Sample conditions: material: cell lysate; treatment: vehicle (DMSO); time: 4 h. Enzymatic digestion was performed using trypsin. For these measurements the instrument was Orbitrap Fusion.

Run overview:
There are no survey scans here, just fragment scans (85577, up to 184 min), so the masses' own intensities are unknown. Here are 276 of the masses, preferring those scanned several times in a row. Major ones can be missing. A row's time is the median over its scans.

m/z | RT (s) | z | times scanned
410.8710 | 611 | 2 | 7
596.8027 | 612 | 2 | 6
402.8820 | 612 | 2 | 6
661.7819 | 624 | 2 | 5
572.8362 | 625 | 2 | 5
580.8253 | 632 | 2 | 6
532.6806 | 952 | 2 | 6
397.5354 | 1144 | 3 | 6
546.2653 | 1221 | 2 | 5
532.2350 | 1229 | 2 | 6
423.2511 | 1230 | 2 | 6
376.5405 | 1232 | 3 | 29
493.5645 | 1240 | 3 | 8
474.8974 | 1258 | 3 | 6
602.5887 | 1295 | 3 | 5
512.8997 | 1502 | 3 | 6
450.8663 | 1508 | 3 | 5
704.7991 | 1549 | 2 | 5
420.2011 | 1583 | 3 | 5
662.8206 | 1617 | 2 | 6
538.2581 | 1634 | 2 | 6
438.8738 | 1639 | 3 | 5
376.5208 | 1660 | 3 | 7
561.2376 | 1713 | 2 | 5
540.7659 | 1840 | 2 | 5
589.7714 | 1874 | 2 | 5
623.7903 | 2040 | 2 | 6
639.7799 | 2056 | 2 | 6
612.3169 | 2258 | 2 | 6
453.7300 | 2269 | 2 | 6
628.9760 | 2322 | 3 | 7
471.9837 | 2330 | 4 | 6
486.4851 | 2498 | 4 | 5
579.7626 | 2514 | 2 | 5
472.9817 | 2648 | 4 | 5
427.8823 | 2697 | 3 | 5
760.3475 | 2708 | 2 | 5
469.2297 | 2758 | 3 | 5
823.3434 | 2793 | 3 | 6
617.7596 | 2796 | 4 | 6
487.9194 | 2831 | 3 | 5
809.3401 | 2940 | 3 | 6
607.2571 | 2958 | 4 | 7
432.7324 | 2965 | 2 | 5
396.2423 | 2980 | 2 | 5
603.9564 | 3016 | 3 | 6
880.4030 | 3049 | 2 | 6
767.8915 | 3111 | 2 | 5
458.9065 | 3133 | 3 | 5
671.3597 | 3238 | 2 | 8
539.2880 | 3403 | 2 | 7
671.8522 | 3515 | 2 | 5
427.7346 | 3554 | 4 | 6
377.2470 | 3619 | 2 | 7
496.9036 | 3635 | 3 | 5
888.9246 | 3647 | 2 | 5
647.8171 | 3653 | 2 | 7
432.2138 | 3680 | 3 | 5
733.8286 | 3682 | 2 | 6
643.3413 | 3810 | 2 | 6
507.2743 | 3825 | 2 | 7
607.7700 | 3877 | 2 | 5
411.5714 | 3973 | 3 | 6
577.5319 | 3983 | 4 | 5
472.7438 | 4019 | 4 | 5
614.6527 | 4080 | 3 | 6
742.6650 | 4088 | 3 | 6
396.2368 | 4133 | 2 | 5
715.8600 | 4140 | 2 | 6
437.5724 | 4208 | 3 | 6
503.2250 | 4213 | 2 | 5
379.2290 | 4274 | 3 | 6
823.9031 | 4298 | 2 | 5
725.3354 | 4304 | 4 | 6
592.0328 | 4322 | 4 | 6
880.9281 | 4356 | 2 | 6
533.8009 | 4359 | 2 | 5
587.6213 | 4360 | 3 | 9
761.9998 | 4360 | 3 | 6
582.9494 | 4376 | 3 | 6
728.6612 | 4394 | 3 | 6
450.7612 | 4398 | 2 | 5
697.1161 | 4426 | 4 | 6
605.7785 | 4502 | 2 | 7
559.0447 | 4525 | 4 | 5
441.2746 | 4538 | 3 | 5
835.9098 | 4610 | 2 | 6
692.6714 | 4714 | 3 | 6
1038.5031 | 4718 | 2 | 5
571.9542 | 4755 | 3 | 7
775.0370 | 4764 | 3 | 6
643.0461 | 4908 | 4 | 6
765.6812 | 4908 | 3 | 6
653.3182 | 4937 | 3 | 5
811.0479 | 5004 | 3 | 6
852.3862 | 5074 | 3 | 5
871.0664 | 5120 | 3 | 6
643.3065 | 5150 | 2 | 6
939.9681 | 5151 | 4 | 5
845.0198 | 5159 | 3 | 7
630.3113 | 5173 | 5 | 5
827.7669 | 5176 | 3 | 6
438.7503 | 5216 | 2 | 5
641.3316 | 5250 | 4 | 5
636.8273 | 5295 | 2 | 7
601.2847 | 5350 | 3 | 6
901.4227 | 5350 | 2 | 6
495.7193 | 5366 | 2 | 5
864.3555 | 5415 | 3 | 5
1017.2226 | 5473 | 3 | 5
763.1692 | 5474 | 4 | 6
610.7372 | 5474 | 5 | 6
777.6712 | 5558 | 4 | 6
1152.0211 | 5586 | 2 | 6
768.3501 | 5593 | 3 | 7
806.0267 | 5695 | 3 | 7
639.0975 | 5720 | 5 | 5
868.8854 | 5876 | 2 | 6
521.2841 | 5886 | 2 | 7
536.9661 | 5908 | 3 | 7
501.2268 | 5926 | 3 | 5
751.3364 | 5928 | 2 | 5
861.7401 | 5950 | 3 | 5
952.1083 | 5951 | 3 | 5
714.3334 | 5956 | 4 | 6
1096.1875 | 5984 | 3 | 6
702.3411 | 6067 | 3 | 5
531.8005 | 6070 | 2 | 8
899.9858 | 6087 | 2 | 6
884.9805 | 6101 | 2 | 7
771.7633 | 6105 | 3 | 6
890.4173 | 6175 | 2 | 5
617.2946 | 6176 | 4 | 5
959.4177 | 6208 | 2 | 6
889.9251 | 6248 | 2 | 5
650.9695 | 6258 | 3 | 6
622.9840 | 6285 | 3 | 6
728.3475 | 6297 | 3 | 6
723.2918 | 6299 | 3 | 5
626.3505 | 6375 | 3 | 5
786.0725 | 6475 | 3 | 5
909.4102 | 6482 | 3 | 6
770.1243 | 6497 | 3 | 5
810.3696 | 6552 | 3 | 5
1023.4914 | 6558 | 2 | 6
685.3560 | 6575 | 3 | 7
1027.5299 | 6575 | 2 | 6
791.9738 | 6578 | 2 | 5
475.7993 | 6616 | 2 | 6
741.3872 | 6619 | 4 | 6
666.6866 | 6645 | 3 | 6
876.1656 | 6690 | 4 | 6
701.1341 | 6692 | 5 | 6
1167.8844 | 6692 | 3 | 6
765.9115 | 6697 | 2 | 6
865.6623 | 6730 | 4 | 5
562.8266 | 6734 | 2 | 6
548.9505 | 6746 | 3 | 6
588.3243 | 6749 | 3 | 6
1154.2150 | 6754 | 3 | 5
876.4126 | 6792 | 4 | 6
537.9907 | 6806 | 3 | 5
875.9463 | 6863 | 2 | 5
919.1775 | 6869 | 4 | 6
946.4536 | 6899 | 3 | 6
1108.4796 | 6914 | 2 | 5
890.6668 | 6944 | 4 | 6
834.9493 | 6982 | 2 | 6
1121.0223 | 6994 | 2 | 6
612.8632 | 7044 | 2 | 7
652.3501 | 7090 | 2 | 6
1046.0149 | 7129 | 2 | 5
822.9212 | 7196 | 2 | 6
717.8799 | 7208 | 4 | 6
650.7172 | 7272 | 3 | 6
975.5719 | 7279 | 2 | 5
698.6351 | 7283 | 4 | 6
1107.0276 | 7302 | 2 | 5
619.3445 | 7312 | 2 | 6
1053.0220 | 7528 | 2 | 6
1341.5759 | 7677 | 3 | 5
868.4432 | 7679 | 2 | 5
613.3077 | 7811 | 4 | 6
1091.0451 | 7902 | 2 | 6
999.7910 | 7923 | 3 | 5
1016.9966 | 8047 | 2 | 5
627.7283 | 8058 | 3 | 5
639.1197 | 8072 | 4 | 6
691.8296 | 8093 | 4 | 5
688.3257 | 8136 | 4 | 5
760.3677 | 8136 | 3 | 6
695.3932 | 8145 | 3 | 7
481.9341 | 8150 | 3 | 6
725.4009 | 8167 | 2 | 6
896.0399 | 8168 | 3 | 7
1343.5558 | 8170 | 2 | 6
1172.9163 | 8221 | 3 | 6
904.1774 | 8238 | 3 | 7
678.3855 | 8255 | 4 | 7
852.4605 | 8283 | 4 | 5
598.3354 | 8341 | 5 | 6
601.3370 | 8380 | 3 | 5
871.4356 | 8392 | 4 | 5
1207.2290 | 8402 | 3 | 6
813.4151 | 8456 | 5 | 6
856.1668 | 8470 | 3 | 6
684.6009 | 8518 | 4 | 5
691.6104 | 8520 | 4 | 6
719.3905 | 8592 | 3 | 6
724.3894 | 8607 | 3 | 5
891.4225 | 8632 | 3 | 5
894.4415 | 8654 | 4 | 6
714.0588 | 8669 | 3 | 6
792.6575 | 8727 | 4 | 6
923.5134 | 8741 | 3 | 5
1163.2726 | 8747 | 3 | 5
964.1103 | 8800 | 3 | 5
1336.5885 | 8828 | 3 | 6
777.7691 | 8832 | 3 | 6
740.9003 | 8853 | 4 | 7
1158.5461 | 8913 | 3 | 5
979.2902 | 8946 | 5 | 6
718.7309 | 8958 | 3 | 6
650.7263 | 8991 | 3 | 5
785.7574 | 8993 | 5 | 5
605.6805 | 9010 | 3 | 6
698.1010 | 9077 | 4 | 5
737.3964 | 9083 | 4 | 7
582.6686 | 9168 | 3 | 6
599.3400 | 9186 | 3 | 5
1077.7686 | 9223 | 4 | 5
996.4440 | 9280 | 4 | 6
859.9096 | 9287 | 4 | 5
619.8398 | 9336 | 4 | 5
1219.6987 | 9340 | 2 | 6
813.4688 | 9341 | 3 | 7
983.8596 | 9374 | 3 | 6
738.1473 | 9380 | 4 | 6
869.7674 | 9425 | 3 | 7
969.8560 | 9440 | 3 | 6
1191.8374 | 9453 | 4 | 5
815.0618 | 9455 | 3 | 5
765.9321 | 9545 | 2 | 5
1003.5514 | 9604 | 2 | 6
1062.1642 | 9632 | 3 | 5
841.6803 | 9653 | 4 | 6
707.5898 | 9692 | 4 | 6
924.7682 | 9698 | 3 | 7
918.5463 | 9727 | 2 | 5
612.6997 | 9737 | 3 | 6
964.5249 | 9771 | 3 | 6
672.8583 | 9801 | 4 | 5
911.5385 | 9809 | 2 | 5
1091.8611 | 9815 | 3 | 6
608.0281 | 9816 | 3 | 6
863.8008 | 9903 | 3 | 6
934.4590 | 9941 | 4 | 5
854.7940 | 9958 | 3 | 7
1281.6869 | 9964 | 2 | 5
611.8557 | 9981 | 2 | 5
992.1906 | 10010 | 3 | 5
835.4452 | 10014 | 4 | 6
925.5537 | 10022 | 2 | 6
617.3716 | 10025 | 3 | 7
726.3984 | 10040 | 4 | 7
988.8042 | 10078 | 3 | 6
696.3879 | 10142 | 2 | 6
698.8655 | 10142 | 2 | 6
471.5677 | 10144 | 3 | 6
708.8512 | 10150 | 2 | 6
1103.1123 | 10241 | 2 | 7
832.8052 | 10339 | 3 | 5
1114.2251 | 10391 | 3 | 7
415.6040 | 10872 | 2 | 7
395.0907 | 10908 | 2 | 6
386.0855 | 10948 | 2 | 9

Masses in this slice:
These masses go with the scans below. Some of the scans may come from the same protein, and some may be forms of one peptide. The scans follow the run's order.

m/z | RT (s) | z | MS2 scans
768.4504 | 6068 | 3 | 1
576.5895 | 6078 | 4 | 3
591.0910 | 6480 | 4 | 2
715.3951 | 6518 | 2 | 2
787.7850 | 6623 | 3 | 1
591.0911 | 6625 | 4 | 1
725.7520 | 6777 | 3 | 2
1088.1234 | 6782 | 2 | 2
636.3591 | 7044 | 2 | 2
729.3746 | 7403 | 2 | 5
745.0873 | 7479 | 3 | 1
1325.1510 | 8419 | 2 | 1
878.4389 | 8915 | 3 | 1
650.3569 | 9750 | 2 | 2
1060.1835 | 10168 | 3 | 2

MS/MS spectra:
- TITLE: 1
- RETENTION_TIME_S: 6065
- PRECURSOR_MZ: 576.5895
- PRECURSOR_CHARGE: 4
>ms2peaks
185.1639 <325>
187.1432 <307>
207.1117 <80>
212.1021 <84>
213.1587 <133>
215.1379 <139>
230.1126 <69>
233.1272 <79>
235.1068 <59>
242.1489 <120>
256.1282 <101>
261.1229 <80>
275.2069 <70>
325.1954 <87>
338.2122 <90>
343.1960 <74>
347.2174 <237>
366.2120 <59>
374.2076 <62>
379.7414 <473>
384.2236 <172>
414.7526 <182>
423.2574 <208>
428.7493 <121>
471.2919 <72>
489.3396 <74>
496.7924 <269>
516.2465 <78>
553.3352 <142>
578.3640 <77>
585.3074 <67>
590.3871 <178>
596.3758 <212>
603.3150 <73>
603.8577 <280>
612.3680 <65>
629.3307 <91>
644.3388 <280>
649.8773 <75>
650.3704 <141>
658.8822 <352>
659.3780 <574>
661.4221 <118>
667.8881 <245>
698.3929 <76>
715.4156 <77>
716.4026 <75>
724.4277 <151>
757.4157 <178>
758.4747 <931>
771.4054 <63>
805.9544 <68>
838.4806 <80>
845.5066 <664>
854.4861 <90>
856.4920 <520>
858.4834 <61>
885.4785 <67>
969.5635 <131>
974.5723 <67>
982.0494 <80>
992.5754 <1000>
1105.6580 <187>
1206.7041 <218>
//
Matches:
- LVKPGTPYIQTIFSPATTLKK, high, 99%
From: Uroporphyrinogen decarboxylase (ABID13_002834, A0ABV2FYS1, Enterocloster citroniae)
Ion assignments:
275.2069: y2
489.3396: y4
590.3871: y5
661.4221: y6
758.4747: y7
379.7414: y7++
845.5066: y8
423.2574: y8++
992.5754: y9
496.7924: y9++
1105.6580: y10
553.3352: y10++
1206.7041: y11
603.8577: y11++
667.8881: y12++
724.4277: y13++
805.9544: y14++
854.4861: y15++
982.0494: y18++
213.1587: b2
596.3758: b6
347.2174: b7++
856.4920: b8
428.7493: b8++
974.5723: y9-H2O
658.8822: y12-H2O++
659.3780: y12-NH3++
578.3640: b6-H2O
338.2122: b7-H2O++
838.4806: b8-H2O
185.1639: a2
187.1432: int TI-CO
207.1117: int FS-CO
212.1021: int QT-H2O
215.1379: int TI
230.1126: int QT
233.1272: int PY-CO
235.1068: int FS
242.1489: int IQ
256.1282: int PGT
261.1229: int PY
343.1960: int IQT
374.2076: int PYI
384.2236: int KPGT
516.2465: int PGTPY
603.3150: int PYIQT
612.3680: int PATTLK
629.3307: int PGTPYI

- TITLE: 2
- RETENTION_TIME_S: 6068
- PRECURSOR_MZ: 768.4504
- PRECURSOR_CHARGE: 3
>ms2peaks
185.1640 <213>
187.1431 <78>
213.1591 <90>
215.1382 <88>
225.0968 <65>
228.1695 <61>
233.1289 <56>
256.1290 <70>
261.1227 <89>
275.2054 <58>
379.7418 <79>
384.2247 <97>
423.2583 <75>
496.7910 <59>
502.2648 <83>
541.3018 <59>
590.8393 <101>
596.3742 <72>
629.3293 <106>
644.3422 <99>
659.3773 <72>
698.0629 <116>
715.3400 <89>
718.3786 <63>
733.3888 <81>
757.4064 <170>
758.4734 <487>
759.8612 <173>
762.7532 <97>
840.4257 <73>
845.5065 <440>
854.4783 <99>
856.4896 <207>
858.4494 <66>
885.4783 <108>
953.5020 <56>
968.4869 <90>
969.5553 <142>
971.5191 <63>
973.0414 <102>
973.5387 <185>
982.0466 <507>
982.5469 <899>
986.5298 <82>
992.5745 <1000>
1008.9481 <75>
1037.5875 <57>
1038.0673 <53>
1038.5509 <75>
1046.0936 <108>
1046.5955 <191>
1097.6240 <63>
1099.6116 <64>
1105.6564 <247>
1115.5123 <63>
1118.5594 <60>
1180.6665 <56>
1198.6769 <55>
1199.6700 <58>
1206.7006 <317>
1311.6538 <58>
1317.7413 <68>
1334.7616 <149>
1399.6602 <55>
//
The same neutral mass as scan 1, at another charge and at about the same time. The peaks in common include that scan's y8, y8++, y9, y9++, y10, y11, y15++ and y18++.
Matches:
- LVKPGTPYIQTIFSPATTLKK, high, 99%
From: Uroporphyrinogen decarboxylase (ABID13_002834, A0ABV2FYS1, Enterocloster citroniae)
Ion assignments:
275.2054: y2
758.4734: y7
379.7418: y7++
845.5065: y8
423.2583: y8++
992.5745: y9
496.7910: y9++
1105.6564: y10
1206.7006: y11
1334.7616: y12
854.4783: y15++
982.0466: y18++
1046.0936: y19++
213.1591: b2
596.3742: b6
856.4896: b8
1097.6240: b10
1198.6769: b11
1317.7413: y12-NH3
659.3773: y12-NH3++
973.0414: y18-H2O++
973.5387: y18-NH3++
1037.5875: y19-NH3++
1180.6665: b11-H2O
590.8393: b11-H2O++
185.1640: a2
187.1431: int TI-CO
215.1382: int TI
228.1695: int VK
233.1289: int PY-CO
256.1290: int PGT
261.1227: int PY
384.2247: int KPGT
502.2648: int PYIQ
629.3293: int PGTPYI
982.5469: y18++ 13C
1046.5955: y19++ 13C
1199.6700: b11 13C

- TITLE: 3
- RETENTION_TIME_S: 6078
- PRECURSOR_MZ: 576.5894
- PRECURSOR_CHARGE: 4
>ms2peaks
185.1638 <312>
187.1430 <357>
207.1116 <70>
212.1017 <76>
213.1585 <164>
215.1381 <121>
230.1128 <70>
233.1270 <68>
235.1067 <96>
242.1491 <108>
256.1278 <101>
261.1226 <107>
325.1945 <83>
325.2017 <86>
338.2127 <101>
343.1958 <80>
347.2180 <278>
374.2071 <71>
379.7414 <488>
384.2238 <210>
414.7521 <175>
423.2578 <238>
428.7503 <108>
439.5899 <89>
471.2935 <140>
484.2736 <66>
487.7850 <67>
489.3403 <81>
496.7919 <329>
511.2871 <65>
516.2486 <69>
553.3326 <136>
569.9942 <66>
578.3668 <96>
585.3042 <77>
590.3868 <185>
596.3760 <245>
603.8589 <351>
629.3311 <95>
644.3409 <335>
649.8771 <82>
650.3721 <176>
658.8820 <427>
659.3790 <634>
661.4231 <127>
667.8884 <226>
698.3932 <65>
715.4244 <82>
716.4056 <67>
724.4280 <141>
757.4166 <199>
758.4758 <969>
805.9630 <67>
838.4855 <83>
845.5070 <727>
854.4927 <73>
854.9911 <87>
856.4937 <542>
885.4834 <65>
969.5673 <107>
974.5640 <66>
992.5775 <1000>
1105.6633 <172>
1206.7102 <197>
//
The same precursor as scan 1 and at about the same time. Shared peaks include that scan's y10, y10++, y11, y11++, y12++, y13++, y14++ and y15++.
Matches:
- LVKPGTPYIQTIFSPATTLKK, high, 99%
From: Uroporphyrinogen decarboxylase (ABID13_002834, A0ABV2FYS1, Enterocloster citroniae)
Ion assignments:
489.3403: y4
590.3868: y5
661.4231: y6
758.4758: y7
379.7414: y7++
845.5070: y8
423.2578: y8++
992.5775: y9
496.7919: y9++
1105.6633: y10
553.3326: y10++
1206.7102: y11
603.8589: y11++
667.8884: y12++
724.4280: y13++
805.9630: y14++
854.4927: y15++
569.9942: y15+++
213.1585: b2
596.3760: b6
347.2180: b7++
856.4937: b8
428.7503: b8++
969.5673: b9
974.5640: y9-H2O
487.7850: y9-H2O++
658.8820: y12-H2O++
659.3790: y12-NH3++
715.4244: y13-H2O++
578.3668: b6-H2O
338.2127: b7-H2O++
838.4855: b8-H2O
185.1638: a2
187.1430: int TI-CO
207.1116: int FS-CO
212.1017: int QT-H2O
215.1381: int TI
230.1128: int QT
233.1270: int PY-CO
235.1067: int FS
242.1491: int IQ
256.1278: int PGT
261.1226: int PY
343.1958: int IQT
374.2071: int PYI
384.2238: int KPGT
484.2736: int PATTL
516.2486: int PGTPY
629.3311: int PGTPYI
854.9911: y15++ 13C

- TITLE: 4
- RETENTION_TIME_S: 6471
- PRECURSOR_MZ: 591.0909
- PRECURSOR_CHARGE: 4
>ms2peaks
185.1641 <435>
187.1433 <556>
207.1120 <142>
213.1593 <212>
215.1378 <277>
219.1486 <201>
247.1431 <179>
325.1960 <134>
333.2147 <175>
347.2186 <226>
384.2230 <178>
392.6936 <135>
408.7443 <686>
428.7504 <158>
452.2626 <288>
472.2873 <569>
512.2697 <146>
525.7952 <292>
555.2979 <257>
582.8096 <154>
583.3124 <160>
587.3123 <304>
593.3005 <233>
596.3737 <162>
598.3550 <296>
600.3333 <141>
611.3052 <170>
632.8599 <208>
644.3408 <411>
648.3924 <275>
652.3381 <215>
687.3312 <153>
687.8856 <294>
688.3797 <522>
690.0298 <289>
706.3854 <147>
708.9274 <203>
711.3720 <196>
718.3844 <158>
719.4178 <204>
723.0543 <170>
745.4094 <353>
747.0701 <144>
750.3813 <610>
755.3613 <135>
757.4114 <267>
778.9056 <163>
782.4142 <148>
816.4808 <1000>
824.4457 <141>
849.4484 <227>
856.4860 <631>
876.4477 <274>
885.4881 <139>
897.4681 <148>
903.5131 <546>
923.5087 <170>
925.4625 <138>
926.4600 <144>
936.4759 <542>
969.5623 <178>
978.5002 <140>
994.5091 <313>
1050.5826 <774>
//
Relative to scan 2, the neutral mass is about 58.01 Da heavier. Shared peaks include scan 2's b2, b6 and b8. Moved by the same mass, divided by the ion's charge: scan 2's y2 to 333.2147, y7 to 816.4808, y7++ to 408.7443, y8 to 903.5131, y8++ to 452.2626.
Matches:
- LVKPGTPYIQTIFSPATTLK(cm)K, medium, 70%
- LVKPGTPYIQTIFSPATTLKK(cm), very low, 5%
- other, very low, 25%
From: Uroporphyrinogen decarboxylase (ABID13_002834, A0ABV2FYS1, Enterocloster citroniae), if the peptide is right
Ion assignments (top candidate):
333.2147: y2
648.3924: y5
816.4808: y7
408.7443: y7++
903.5131: y8
452.2626: y8++
1050.5826: y9
525.7952: y9++
632.8599: y11++
213.1593: b2
596.3737: b6
347.2186: b7++
856.4860: b8
428.7504: b8++
969.5623: b9
215.1378: y3-NH3++
687.8856: y12-H2O++
688.3797: y12-NH3++
185.1641: a2
384.2230: int KPGT

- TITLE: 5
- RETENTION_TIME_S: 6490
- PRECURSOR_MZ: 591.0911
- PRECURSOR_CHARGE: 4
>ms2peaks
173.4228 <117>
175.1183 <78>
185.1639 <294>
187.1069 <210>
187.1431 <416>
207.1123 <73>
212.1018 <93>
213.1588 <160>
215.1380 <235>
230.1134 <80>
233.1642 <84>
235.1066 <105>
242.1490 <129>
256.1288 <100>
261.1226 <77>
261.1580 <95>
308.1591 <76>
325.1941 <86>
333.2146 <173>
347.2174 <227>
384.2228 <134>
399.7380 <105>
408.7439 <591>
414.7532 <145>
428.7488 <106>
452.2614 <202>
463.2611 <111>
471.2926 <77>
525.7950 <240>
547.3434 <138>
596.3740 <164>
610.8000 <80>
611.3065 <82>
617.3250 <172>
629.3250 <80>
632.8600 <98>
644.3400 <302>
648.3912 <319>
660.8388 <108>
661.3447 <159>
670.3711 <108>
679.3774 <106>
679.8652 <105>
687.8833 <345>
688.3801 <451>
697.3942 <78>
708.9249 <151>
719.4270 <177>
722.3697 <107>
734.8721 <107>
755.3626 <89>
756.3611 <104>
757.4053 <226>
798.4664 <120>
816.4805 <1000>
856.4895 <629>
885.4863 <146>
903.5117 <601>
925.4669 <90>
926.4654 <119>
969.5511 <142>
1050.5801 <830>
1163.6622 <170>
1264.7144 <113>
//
Against scan 2, the neutral mass is about 58.01 Da heavier. Recurring here: that scan's b2, b6 and b8. Shifted by that mass, divided by the ion's charge: that scan's y2 to 333.2146, y7 to 816.4805, y7++ to 408.7439, y8 to 903.5117, y8++ to 452.2614.
Matches:
- LVKPGTPYIQTIFSPATTLK(cm)K, medium, 65%
- LVKPGTPYIQTIFSPATTLKK(cm), very low, 10%
- other, very low, 25%
From: Uroporphyrinogen decarboxylase (ABID13_002834, A0ABV2FYS1, Enterocloster citroniae), if the peptide is right
Ion assignments (top candidate):
333.2146: y2
547.3434: y4
648.3912: y5
719.4270: y6
816.4805: y7
408.7439: y7++
903.5117: y8
452.2614: y8++
1050.5801: y9
525.7950: y9++
1163.6622: y10
1264.7144: y11
632.8600: y11++
213.1588: b2
596.3740: b6
347.2174: b7++
856.4895: b8
428.7488: b8++
215.1380: y3-NH3++
798.4664: y7-H2O
399.7380: y7-H2O++
687.8833: y12-H2O++
688.3801: y12-NH3++
185.1639: a2
207.1123: int FS-CO
212.1018: int QT-H2O
230.1134: int QT
233.1642: int IF-CO
235.1066: int FS
242.1490: int IQ
256.1288: int PGT
261.1226: int PY
261.1580: int IF
384.2228: int KPGT
629.3250: int PGTPYI
670.3711: int PATTLK(cm)

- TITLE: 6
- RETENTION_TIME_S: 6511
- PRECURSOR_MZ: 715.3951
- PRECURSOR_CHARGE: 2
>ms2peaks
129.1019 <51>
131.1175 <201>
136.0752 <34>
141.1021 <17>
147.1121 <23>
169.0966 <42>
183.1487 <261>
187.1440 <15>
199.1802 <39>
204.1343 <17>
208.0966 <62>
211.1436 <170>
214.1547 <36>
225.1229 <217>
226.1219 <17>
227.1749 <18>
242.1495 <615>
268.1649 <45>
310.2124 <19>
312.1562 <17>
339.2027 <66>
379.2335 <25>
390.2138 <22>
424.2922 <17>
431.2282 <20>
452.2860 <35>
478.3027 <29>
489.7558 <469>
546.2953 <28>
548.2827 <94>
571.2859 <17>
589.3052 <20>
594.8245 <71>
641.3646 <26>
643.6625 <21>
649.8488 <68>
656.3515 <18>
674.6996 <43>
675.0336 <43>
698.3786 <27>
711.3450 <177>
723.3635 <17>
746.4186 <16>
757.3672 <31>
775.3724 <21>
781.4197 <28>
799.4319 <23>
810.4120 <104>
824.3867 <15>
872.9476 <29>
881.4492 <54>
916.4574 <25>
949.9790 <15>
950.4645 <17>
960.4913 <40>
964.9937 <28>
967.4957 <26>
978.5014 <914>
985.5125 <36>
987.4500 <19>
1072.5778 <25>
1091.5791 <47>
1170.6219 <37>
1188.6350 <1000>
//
Matches:
- IQPLPAVYGTWGK, high, 99%
From: Uroporphyrinogen decarboxylase (ABID13_002834, A0ABV2FYS1, Enterocloster citroniae)
Ion assignments:
147.1121: y1
204.1343: y2
390.2138: y3
548.2827: y5
711.3450: y6
810.4120: y7
881.4492: y8
978.5014: y9
489.7558: y9++
1091.5791: y10
546.2953: y10++
1188.6350: y11
594.8245: y11++
242.1495: b2
339.2027: b3
452.2860: b4
129.1019: y1-H2O
960.4913: y9-H2O
1170.6219: y11-H2O
649.8488: y12-H2O++
225.1229: b2-NH3
214.1547: a2
424.2922: a4
141.1021: int PA-CO
169.0966: int PA
183.1487: int PL-CO
211.1436: int PL
268.1649: int PAV
379.2335: int PLPA
431.2282: int PAVY
478.3027: int PLPAV
641.3646: int PLPAVY
136.0752: immonium Y

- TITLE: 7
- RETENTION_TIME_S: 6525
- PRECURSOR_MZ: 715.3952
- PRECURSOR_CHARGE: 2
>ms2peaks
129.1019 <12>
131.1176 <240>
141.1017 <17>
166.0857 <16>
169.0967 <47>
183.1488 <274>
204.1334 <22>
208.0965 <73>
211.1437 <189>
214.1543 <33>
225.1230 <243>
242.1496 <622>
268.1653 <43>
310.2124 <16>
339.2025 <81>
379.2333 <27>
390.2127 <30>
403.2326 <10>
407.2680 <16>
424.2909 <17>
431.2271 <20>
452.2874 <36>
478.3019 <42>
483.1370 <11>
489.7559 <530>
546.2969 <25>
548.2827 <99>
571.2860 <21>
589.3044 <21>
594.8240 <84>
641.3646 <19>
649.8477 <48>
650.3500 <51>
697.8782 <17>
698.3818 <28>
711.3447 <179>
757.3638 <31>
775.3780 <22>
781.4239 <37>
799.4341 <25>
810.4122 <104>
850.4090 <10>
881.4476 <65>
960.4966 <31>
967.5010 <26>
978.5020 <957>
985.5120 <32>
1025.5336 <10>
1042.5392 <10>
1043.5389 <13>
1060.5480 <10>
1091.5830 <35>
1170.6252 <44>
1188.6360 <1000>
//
The same precursor as scan 6 and at about the same time. Recurring here: scan 6's y7, y8, y9, y9++, y10, y10++, y11 and y11++.
Matches:
- IQPLPAVYGTWGK, high, 99%
From: Uroporphyrinogen decarboxylase (ABID13_002834, A0ABV2FYS1, Enterocloster citroniae)
Ion assignments:
204.1334: y2
390.2127: y3
548.2827: y5
711.3447: y6
810.4122: y7
881.4476: y8
978.5020: y9
489.7559: y9++
1091.5830: y10
546.2969: y10++
1188.6360: y11
594.8240: y11++
242.1496: b2
339.2025: b3
452.2874: b4
129.1019: y1-H2O
960.4966: y9-H2O
1170.6252: y11-H2O
649.8477: y12-H2O++
225.1230: b2-NH3
214.1543: a2
424.2909: a4
141.1017: int PA-CO
169.0967: int PA
183.1488: int PL-CO
211.1437: int PL
268.1653: int PAV
379.2333: int PLPA
431.2271: int PAVY
478.3019: int PLPAV
641.3646: int PLPAVY
650.3500: y12-H2O++ 13C

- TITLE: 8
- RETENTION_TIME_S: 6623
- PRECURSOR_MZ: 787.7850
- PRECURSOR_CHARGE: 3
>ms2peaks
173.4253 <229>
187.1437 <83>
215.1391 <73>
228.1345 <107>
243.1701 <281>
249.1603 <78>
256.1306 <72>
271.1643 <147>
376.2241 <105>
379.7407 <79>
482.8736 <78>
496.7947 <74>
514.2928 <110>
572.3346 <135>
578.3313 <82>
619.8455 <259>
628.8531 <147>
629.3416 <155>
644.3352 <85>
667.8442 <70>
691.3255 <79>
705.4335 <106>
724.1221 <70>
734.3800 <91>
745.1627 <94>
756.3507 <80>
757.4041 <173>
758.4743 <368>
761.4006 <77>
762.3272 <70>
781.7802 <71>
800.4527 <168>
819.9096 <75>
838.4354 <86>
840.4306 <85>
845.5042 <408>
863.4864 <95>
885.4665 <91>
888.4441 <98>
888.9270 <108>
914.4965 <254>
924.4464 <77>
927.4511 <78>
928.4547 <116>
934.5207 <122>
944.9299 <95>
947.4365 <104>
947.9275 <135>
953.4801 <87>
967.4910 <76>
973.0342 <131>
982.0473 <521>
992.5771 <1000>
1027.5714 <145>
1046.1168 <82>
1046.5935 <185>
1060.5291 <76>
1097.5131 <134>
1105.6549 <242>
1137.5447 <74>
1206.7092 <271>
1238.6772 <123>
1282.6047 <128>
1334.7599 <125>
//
Matches: no confident match

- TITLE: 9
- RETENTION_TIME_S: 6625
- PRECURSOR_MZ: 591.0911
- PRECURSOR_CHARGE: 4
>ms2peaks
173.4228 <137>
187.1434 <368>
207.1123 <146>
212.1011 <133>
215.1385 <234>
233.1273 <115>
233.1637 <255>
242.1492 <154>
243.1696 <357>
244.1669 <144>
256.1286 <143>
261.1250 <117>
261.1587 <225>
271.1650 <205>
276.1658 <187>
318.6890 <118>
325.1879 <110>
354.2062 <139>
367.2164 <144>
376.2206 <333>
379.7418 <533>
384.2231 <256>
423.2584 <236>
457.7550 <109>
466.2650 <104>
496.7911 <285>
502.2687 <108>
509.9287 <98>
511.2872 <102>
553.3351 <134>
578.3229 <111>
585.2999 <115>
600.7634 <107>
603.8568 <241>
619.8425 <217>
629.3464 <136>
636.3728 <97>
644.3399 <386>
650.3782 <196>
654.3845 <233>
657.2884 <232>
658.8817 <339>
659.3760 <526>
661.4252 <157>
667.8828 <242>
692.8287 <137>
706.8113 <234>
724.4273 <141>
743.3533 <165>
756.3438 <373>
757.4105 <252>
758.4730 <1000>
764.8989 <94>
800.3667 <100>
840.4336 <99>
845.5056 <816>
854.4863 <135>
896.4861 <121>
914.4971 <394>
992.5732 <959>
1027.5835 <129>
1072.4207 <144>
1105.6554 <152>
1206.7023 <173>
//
Relative to scan 2, this peptide measures about 58.01 Da heavier. Recurring here: that scan's y7++, y8, y8++, y9, y9++, y10, y11 and y15++. Moved by the same mass: that scan's b6 to 654.3845, b8 to 914.4971.
Matches:
- LVK(cm)PGTPYIQTIFSPATTLKK, low, 55%
- other, low, 45%
From: Uroporphyrinogen decarboxylase (ABID13_002834, A0ABV2FYS1, Enterocloster citroniae), if the peptide is right
Ion assignments:
661.4252: y6
758.4730: y7
379.7418: y7++
845.5056: y8
423.2584: y8++
992.5732: y9
496.7911: y9++
1105.6554: y10
1206.7023: y11
603.8568: y11++
667.8828: y12++
724.4273: y13++
854.4863: y15++
553.3351: b5
654.3845: b6
376.2206: b7++
914.4971: b8
457.7550: b8++
1027.5835: b9
578.3229: b10++
658.8817: y12-H2O++
659.3760: y12-NH3++
636.3728: b6-H2O
318.6890: b6-H2O++
367.2164: b7-H2O++
896.4861: b8-H2O
619.8425: b11-H2O++
187.1434: int TI-CO
215.1385: int TI
233.1273: int PY-CO
233.1637: int IF-CO
242.1492: int IQ
256.1286: int PGT
261.1250: int PY
261.1587: int IF
502.2687: int PYIQ

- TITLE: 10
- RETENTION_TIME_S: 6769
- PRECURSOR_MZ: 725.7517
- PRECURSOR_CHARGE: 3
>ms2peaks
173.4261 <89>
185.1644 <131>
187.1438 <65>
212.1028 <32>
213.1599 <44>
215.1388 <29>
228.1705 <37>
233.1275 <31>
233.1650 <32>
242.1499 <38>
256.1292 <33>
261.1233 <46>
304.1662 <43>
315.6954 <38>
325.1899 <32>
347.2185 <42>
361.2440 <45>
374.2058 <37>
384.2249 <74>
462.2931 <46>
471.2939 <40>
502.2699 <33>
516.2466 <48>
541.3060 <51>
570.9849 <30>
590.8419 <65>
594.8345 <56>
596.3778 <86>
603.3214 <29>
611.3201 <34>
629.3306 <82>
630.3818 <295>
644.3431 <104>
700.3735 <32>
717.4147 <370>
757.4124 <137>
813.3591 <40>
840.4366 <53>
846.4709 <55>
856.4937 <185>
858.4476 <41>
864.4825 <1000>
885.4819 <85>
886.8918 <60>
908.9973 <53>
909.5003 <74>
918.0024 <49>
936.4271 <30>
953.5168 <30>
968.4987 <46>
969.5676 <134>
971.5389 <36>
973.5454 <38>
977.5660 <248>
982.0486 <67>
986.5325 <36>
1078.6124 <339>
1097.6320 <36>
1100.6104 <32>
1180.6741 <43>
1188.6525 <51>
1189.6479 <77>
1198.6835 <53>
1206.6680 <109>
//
Relative to scan 3, the neutral mass is about 128.10 Da lighter. Recurring here: scan 3's b2, b6, b7++ and b8. Shifted by that mass, divided by the ion's charge: scan 3's y4 to 361.2440 (y3 here), y5 to 462.2931 (y4 here), y7 to 630.3818 (y6 here), y7++ to 315.6954 (y6++ here), y8 to 717.4147 (y7 here).
Matches:
- LVKPGTPYIQTIFSPATTLK, high, 99%
From: Uroporphyrinogen decarboxylase (ABID13_002834, A0ABV2FYS1, Enterocloster citroniae)
Ion assignments:
361.2440: y3
462.2931: y4
630.3818: y6
315.6954: y6++
717.4147: y7
864.4825: y8
977.5660: y9
1078.6124: y10
1206.6680: y11
918.0024: y17++
982.0486: y18++
213.1599: b2
596.3778: b6
347.2185: b7++
856.4937: b8
1097.6320: b10
1198.6835: b11
846.4709: y8-H2O
1188.6525: y11-H2O
1189.6479: y11-NH3
594.8345: y11-H2O++
908.9973: y17-H2O++
1180.6741: b11-H2O
590.8419: b11-H2O++
185.1644: a2
187.1438: int TI-CO
215.1388: int TI
228.1705: int VK
233.1275: int PY-CO
242.1499: int IQ
256.1292: int PGT
261.1233: int PY
374.2058: int PYI
384.2249: int KPGT
502.2699: int PYIQ
516.2466: int PGTPY
629.3306: int PGTPYI
909.5003: y17-H2O++ 13C

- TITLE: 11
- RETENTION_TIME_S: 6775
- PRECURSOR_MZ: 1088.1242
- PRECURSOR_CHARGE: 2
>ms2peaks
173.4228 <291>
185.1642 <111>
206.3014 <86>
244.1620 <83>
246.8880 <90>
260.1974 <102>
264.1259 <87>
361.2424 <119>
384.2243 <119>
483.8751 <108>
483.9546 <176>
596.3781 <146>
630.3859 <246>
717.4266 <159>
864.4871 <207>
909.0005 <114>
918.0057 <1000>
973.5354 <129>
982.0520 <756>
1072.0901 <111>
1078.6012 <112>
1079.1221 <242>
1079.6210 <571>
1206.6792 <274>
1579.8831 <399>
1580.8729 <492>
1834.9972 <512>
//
The same neutral mass as scan 10, in a different charge state and at about the same time. The peaks in common include scan 10's b6, y3, y6, y7, y8, y11, y17++ and y18++.
Matches:
- LVKPGTPYIQTIFSPATTLK, high, 99%
From: Uroporphyrinogen decarboxylase (ABID13_002834, A0ABV2FYS1, Enterocloster citroniae)
Ion assignments:
260.1974: y2
361.2424: y3
630.3859: y6
717.4266: y7
864.4871: y8
1206.6792: y11
1579.8831: y14
1834.9972: y17
918.0057: y17++
982.0520: y18++
596.3781: b6
909.0005: y17-H2O++
973.5354: y18-NH3++
185.1642: a2
1079.1221: parent-H2O++
1079.6210: parent-NH3++
384.2243: int KPGT
1580.8729: y14 13C

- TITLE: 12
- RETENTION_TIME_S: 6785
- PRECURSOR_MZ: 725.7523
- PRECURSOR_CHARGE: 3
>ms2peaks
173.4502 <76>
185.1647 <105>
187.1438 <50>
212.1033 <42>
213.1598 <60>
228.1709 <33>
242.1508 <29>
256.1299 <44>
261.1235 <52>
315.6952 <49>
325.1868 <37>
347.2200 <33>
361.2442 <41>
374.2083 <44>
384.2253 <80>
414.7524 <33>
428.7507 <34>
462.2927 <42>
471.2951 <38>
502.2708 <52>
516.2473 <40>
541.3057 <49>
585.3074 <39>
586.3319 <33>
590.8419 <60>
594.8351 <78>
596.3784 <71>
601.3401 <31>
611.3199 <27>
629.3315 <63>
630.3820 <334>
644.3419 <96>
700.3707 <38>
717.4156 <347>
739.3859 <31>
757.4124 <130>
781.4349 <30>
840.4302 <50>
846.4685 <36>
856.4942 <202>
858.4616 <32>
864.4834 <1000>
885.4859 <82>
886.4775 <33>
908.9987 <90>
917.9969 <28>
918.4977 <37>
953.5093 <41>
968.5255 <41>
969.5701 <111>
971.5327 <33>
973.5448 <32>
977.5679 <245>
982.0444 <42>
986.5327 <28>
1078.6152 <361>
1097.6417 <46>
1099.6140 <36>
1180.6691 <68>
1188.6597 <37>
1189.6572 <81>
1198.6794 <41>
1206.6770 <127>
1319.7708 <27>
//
The same neutral mass as scan 11, at another charge and at about the same time. Recurring here: scan 11's b6, y3, y6, y7, y8, y11, y17++ and y18++.
Matches:
- LVKPGTPYIQTIFSPATTLK, high, 99%
From: Uroporphyrinogen decarboxylase (ABID13_002834, A0ABV2FYS1, Enterocloster citroniae)
Ion assignments:
361.2442: y3
462.2927: y4
630.3820: y6
315.6952: y6++
717.4156: y7
864.4834: y8
977.5679: y9
1078.6152: y10
1206.6770: y11
1319.7708: y12
917.9969: y17++
982.0444: y18++
213.1598: b2
596.3784: b6
347.2200: b7++
856.4942: b8
428.7507: b8++
969.5701: b9
1097.6417: b10
1198.6794: b11
846.4685: y8-H2O
1188.6597: y11-H2O
1189.6572: y11-NH3
594.8351: y11-H2O++
781.4349: y14-H2O++
908.9987: y17-H2O++
973.5448: y18-NH3++
1180.6691: b11-H2O
590.8419: b11-H2O++
185.1647: a2
228.1709: int VK
242.1508: int IQ
256.1299: int PGT
261.1235: int PY
374.2083: int PYI
384.2253: int KPGT
516.2473: int PGTPY
629.3315: int PGTPYI
918.4977: y17++ 13C

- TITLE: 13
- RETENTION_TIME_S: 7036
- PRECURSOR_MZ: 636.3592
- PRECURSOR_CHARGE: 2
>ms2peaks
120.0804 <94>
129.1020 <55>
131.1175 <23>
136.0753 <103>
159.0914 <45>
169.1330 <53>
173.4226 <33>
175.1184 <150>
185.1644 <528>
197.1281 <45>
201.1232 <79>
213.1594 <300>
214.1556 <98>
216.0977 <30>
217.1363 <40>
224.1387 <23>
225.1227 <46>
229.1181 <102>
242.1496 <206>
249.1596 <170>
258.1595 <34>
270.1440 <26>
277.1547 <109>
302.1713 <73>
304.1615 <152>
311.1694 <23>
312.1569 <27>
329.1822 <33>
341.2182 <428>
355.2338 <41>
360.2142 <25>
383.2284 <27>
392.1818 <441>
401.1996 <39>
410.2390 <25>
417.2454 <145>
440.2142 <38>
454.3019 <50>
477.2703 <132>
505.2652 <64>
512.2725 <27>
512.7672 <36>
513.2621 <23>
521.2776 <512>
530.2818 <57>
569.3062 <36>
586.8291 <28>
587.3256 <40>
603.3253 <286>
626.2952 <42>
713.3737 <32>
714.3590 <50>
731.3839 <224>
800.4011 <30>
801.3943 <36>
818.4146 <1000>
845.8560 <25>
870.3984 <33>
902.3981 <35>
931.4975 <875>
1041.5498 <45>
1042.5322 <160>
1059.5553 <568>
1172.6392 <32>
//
Matches:
- VLQLSQWLER, high, 99%
From: Uroporphyrinogen decarboxylase (ABID13_002834, A0ABV2FYS1, Enterocloster citroniae)
Ion assignments:
175.1184: y1
304.1615: y2
417.2454: y3
603.3253: y4
731.3839: y5
818.4146: y6
931.4975: y7
1059.5553: y8
530.2818: y8++
1172.6392: y9
586.8291: y9++
213.1594: b2
341.2182: b3
454.3019: b4
713.3737: y5-H2O
714.3590: y5-NH3
800.4011: y6-H2O
801.3943: y6-NH3
401.1996: y6-NH3++
1041.5498: y8-H2O
1042.5322: y8-NH3
521.2776: y8-H2O++
185.1644: a2
201.1232: int LS
214.1556: int LQ-CO
216.0977: int SQ
242.1496: int LQ
311.1694: int QLS-H2O
329.1822: int QLS
355.2338: int LQL
159.0914: immonium W
587.3256: y9++ 13C

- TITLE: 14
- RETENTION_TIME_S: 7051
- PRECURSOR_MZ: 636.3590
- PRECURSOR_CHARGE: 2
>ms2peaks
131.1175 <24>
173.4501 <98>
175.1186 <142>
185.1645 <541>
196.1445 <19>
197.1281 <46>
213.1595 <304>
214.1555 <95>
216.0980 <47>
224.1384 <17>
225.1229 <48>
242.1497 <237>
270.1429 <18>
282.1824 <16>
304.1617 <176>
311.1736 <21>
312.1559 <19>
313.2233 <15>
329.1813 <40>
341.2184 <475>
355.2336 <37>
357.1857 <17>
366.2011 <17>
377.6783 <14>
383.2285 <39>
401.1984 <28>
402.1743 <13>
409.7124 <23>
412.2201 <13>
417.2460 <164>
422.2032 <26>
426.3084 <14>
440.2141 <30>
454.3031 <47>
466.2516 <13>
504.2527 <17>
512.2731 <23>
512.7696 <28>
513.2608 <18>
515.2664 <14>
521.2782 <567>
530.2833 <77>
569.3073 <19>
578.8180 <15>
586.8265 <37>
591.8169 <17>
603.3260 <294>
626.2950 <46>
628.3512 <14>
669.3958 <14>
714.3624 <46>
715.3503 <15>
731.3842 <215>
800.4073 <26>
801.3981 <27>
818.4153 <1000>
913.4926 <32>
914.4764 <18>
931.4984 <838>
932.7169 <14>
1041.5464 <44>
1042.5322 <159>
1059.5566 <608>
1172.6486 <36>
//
Same precursor as scan 13 and at about the same time. Shared peaks include that scan's y4, y5, y6, y7, y8, y8++, y9 and y9++.
Matches:
- VLQLSQWLER, high, 99%
From: Uroporphyrinogen decarboxylase (ABID13_002834, A0ABV2FYS1, Enterocloster citroniae)
Ion assignments:
175.1186: y1
304.1617: y2
417.2460: y3
603.3260: y4
731.3842: y5
366.2011: y5++
818.4153: y6
409.7124: y6++
931.4984: y7
466.2516: y7++
1059.5566: y8
530.2833: y8++
1172.6486: y9
586.8265: y9++
213.1595: b2
341.2184: b3
454.3031: b4
669.3958: b6
714.3624: y5-NH3
357.1857: y5-H2O++
800.4073: y6-H2O
801.3981: y6-NH3
401.1984: y6-NH3++
913.4926: y7-H2O
914.4764: y7-NH3
1041.5464: y8-H2O
1042.5322: y8-NH3
521.2782: y8-H2O++
185.1645: a2
313.2233: a3
426.3084: a4
214.1555: int LQ-CO
216.0980: int SQ
242.1497: int LQ
311.1736: int QLS-H2O
329.1813: int QLS
355.2336: int LQL
402.1743: int SQW

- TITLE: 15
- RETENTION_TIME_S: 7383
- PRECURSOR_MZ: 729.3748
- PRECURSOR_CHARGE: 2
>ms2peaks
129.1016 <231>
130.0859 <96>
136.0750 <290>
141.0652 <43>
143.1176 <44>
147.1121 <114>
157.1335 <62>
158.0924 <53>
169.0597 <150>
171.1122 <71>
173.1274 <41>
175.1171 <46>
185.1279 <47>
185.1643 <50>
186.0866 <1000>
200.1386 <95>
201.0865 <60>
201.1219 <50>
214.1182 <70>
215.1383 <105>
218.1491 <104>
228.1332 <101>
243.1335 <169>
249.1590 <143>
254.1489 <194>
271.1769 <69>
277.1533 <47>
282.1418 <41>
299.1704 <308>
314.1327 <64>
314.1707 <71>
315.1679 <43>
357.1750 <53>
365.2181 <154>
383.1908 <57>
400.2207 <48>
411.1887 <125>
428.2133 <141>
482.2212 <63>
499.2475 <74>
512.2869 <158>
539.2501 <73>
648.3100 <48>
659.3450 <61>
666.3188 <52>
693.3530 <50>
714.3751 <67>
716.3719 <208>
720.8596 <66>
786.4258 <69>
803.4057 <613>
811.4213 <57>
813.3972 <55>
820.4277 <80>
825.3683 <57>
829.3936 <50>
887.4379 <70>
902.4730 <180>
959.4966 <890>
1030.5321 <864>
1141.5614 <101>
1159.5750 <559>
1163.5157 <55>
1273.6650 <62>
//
Matches:
- ANIEAGVSGFFFAK, high, 99%
From: Uroporphyrinogen decarboxylase (ABID13_002834, A0ABV2FYS1, Enterocloster citroniae)
Ion assignments:
147.1121: y1
218.1491: y2
365.2181: y3
512.2869: y4
716.3719: y6
803.4057: y7
902.4730: y8
959.4966: y9
1030.5321: y10
1159.5750: y11
186.0866: b2
299.1704: b3
428.2133: b4
499.2475: b5
129.1016: y1-H2O
130.0859: y1-NH3
200.1386: y2-H2O
201.1219: y2-NH3
1141.5614: y11-H2O
169.0597: b2-NH3
282.1418: b3-NH3
411.1887: b4-NH3
482.2212: b5-NH3
158.0924: a2
271.1769: a3
400.2207: a4
720.8596: parent-NH3++
201.0865: int EA
215.1383: int IE-CO
228.1332: int NI
243.1335: int IE
314.1707: int IEA
315.1679: int AGVS
357.1750: int NIE

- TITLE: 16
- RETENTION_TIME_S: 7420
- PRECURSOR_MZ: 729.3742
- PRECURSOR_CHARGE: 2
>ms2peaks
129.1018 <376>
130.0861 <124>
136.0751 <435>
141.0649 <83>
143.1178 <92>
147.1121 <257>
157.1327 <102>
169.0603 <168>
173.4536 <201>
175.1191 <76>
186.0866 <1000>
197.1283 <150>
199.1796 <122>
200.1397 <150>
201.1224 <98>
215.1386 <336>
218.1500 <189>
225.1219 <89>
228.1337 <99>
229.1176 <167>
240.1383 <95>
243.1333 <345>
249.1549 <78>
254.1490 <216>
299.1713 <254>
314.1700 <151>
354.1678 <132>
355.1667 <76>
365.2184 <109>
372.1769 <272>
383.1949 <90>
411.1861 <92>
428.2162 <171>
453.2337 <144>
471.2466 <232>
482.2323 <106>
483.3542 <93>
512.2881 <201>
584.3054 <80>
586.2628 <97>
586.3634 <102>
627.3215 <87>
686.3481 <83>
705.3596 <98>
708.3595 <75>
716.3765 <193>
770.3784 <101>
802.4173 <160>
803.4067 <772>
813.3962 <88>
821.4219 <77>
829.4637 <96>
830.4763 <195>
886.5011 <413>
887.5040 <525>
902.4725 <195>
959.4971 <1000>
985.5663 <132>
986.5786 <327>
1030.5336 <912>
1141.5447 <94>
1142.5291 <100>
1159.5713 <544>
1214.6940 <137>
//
Same precursor as scan 15. Recurring here: scan 15's y3, y4, y6, y7, y8, y9, y10 and y11.
Matches:
- ANIEAGVSGFFFAK, high, 99%
From: Uroporphyrinogen decarboxylase (ABID13_002834, A0ABV2FYS1, Enterocloster citroniae)
Ion assignments:
147.1121: y1
218.1500: y2
365.2184: y3
512.2881: y4
716.3765: y6
803.4067: y7
902.4725: y8
959.4971: y9
1030.5336: y10
1159.5713: y11
186.0866: b2
299.1713: b3
428.2162: b4
129.1018: y1-H2O
130.0861: y1-NH3
200.1397: y2-H2O
201.1224: y2-NH3
471.2466: y9-H2O++
169.0603: b2-NH3
411.1861: b4-NH3
215.1386: int IE-CO
225.1219: int IE-H2O
228.1337: int NI
243.1333: int IE
314.1700: int IEA

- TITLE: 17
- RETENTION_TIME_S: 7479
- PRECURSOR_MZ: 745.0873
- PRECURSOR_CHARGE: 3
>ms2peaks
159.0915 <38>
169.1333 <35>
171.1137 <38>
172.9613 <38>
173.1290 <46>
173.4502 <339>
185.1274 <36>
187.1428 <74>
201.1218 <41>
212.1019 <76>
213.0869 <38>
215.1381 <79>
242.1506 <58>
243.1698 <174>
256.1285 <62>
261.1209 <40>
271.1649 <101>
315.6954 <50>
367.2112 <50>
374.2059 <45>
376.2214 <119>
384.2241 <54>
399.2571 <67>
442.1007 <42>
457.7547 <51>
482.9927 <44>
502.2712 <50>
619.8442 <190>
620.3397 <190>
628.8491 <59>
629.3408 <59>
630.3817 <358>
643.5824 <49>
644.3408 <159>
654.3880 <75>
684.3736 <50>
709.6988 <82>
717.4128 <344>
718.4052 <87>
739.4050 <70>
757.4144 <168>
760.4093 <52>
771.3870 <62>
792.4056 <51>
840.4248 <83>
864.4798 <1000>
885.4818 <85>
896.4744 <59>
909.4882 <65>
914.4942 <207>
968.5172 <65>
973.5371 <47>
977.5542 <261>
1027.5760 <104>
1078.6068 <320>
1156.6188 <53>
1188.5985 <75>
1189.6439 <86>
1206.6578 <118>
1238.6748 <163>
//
Matches:
- LVK(cm)PGTPYIQTIFSPATTLK, low, 45%
- other, low, 55%
From: Uroporphyrinogen decarboxylase (ABID13_002834, A0ABV2FYS1, Enterocloster citroniae), if the peptide is right
Ion assignments:
630.3817: y6
315.6954: y6++
717.4128: y7
864.4798: y8
977.5542: y9
1078.6068: y10
1206.6578: y11
399.2571: b3
654.3880: b6
376.2214: b7++
914.4942: b8
457.7547: b8++
1027.5760: b9
628.8491: b11++
243.1698: y2-NH3
1189.6439: y11-NH3
909.4882: y17-NH3++
367.2112: b7-H2O++
896.4744: b8-H2O
1238.6748: b11-H2O
619.8442: b11-H2O++
620.3397: b11-NH3++
739.4050: parent-NH3+++
187.1428: int TI-CO
215.1381: int TI
242.1506: int IQ
256.1285: int PGT
261.1209: int PY
374.2059: int PYI

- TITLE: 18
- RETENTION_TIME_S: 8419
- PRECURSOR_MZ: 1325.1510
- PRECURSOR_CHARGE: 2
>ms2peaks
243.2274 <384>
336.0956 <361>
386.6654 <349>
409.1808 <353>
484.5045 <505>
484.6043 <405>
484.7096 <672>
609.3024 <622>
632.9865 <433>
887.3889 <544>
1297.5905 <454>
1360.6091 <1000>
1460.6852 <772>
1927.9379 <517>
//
Matches:
- AFLGGLYEGPAIVGSSLEYDSIM(ox)SR with an M+1 precursor, low, 60%
- other, low, 40%
From: Uroporphyrinogen decarboxylase (ABID13_002834, A0ABV2FYS1, Enterocloster citroniae), if the peptide is right
Ion assignments:
409.1808: y3
609.3024: y5
887.3889: y7
1360.6091: y12

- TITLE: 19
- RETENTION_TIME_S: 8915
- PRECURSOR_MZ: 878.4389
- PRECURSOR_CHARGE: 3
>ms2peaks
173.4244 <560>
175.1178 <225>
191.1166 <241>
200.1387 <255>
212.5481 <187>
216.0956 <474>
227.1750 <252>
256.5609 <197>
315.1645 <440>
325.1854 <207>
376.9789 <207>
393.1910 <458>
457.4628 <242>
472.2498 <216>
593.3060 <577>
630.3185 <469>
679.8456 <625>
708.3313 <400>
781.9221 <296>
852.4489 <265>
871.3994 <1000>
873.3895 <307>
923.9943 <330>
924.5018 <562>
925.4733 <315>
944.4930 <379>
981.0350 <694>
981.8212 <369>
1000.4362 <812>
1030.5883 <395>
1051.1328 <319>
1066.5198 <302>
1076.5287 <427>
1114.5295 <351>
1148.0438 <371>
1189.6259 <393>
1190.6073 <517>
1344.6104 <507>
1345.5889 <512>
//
Matches:
- AFLGGLYEGPAIVGSSLEYDSIMSR with an M+1 precursor, fairly high, 90%
From: Uroporphyrinogen decarboxylase (ABID13_002834, A0ABV2FYS1, Enterocloster citroniae)
Ion assignments:
175.1178: y1
393.1910: y3
593.3060: y5
708.3313: y6
871.3994: y7
1000.4362: y8
1344.6104: y12
1076.5287: b11
1189.6259: b12
191.1166: a2

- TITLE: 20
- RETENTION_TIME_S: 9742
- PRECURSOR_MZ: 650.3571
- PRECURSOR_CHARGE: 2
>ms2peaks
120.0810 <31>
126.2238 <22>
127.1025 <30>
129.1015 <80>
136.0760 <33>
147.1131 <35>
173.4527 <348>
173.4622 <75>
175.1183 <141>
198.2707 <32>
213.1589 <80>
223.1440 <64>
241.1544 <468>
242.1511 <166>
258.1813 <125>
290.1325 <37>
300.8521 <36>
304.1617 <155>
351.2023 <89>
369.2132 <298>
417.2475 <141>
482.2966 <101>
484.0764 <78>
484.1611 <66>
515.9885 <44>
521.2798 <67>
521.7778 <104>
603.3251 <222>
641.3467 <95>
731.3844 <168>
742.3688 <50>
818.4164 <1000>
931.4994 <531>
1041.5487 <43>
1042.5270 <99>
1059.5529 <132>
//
Against scan 13, the neutral mass is about 28.00 Da heavier. Recurring here: scan 13's y1, y2, y3, y4, y5, y6, y7 and y8. Shifted by that mass: scan 13's b2 to 241.1544, b3 to 369.2132, b4 to 482.2966.
Matches:
- (fo)-VLQLSQWLER, low, 60%
- other, low, 40%
From: Uroporphyrinogen decarboxylase (ABID13_002834, A0ABV2FYS1, Enterocloster citroniae), if the peptide is right
Ion assignments:
175.1183: y1
304.1617: y2
417.2475: y3
603.3251: y4
731.3844: y5
818.4164: y6
931.4994: y7
1059.5529: y8
241.1544: b2
369.2132: b3
482.2966: b4
1041.5487: y8-H2O
1042.5270: y8-NH3
521.2798: y8-H2O++
223.1440: b2-H2O
351.2023: b3-H2O
213.1589: a2
641.3467: parent-H2O++
242.1511: int LQ

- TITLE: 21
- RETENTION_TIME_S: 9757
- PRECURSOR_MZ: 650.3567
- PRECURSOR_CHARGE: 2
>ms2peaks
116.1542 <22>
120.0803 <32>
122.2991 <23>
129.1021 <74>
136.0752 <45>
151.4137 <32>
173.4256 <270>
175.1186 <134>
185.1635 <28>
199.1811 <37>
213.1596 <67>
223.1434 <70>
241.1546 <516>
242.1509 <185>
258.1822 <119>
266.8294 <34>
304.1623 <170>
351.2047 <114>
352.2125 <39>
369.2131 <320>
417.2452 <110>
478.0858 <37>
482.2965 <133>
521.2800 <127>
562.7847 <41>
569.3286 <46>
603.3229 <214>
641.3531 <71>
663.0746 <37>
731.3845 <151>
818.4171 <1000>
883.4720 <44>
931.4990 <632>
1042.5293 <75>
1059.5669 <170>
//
Relative to scan 13, the neutral mass is about 28.00 Da heavier. Shared peaks include that scan's y1, y2, y3, y4, y5, y6, y7 and y8. Moved by the same mass: scan 13's b2 to 241.1546, b3 to 369.2131, b4 to 482.2965.
Matches:
- (fo)-VLQLSQWLER, medium, 80%
- other, very low, 20%
From: Uroporphyrinogen decarboxylase (ABID13_002834, A0ABV2FYS1, Enterocloster citroniae), if the peptide is right
Ion assignments:
175.1186: y1
304.1623: y2
417.2452: y3
603.3229: y4
731.3845: y5
818.4171: y6
931.4990: y7
1059.5669: y8
241.1546: b2
369.2131: b3
482.2965: b4
569.3286: b5
883.4720: b7
1042.5293: y8-NH3
521.2800: y8-H2O++
223.1434: b2-H2O
351.2047: b3-H2O
213.1596: a2
641.3531: parent-H2O++
242.1509: int LQ

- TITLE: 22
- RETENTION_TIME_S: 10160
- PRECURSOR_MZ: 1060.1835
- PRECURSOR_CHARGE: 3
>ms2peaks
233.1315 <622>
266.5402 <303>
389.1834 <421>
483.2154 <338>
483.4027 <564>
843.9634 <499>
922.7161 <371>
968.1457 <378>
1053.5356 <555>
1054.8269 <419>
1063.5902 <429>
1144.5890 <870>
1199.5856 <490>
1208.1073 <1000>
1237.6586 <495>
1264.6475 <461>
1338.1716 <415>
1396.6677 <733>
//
Matches:
- M[+15.9949]LQDM[+15.9949]LEC[+58.0055]PELVHGALAAITETTIDFVK, fairly high, 90%
From: Uroporphyrinogen decarboxylase (ABID13_002834, A0ABV2FYS1, Enterocloster citroniae)
Ion assignments:
1053.5356: y9
1237.6586: y11
843.9634: y16++
1208.1073: y22++
1264.6475: y23++
1338.1716: y24++
389.1834: b3
1199.5856: y22-NH3++
233.1315: a2

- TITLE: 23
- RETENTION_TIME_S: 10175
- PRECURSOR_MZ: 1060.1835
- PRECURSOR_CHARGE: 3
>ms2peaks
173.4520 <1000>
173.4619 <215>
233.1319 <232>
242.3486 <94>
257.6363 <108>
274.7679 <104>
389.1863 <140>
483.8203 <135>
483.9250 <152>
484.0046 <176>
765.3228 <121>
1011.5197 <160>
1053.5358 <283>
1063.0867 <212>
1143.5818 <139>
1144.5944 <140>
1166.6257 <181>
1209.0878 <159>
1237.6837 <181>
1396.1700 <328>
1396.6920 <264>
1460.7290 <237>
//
Same precursor as scan 22 and at about the same time. The peaks in common include scan 22's b3, y9 and y11.
Matches:
- M[+15.9949]LQDM[+15.9949]LEC[+58.0055]PELVHGALAAITETTIDFVK, low, 60%
- other, low, 40%
From: Uroporphyrinogen decarboxylase (ABID13_002834, A0ABV2FYS1, Enterocloster citroniae), if the peptide is right
Ion assignments:
1053.5358: y9
1166.6257: y10
1237.6837: y11
1063.0867: y20++
1143.5818: y21++
389.1863: b3
233.1319: a2

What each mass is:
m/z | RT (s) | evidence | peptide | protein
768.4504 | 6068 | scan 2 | LVKPGTPYIQTIFSPATTLKK | Uroporphyrinogen decarboxylase (A0ABV2FYS1)
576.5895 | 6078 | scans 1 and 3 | LVKPGTPYIQTIFSPATTLKK | Uroporphyrinogen decarboxylase (A0ABV2FYS1)
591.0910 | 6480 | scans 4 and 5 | LVKPGTPYIQTIFSPATTLK(cm)K (uncertain) | Uroporphyrinogen decarboxylase (A0ABV2FYS1), if the peptide is right
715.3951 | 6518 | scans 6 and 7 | IQPLPAVYGTWGK | Uroporphyrinogen decarboxylase (A0ABV2FYS1)
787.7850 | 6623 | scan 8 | unknown | -
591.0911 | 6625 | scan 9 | LVK(cm)PGTPYIQTIFSPATTLKK (uncertain) | Uroporphyrinogen decarboxylase (A0ABV2FYS1), if the peptide is right
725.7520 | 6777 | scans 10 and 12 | LVKPGTPYIQTIFSPATTLK | Uroporphyrinogen decarboxylase (A0ABV2FYS1)
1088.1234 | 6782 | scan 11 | LVKPGTPYIQTIFSPATTLK | Uroporphyrinogen decarboxylase (A0ABV2FYS1)
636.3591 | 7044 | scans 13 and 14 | VLQLSQWLER | Uroporphyrinogen decarboxylase (A0ABV2FYS1)
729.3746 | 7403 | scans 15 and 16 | ANIEAGVSGFFFAK | Uroporphyrinogen decarboxylase (A0ABV2FYS1)
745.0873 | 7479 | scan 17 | LVK(cm)PGTPYIQTIFSPATTLK (only a guess) | Uroporphyrinogen decarboxylase (A0ABV2FYS1), if the peptide is right
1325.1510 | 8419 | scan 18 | AFLGGLYEGPAIVGSSLEYDSIM(ox)SR with an M+1 precursor (uncertain) | Uroporphyrinogen decarboxylase (A0ABV2FYS1), if the peptide is right
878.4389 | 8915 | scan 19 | AFLGGLYEGPAIVGSSLEYDSIMSR with an M+1 precursor | Uroporphyrinogen decarboxylase (A0ABV2FYS1)
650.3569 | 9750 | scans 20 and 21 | (fo)-VLQLSQWLER (uncertain) | Uroporphyrinogen decarboxylase (A0ABV2FYS1), if the peptide is right
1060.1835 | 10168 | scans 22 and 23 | M[+15.9949]LQDM[+15.9949]LEC[+58.0055]PELVHGALAAITETTIDFVK | Uroporphyrinogen decarboxylase (A0ABV2FYS1)

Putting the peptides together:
- Scans 1, 2, 3, 6, 7, 10, 11, 12, 13, 14, 15, 16, 19 and 22: 7 peptides of Uroporphyrinogen decarboxylase (ABID13_002834, A0ABV2FYS1, Enterocloster citroniae). These scans cover residues 96-139, 145-186 and 264-288 of its 339 residues. Scans 4, 5, 9, 17, 18, 20, 21 and 23 may belong here too.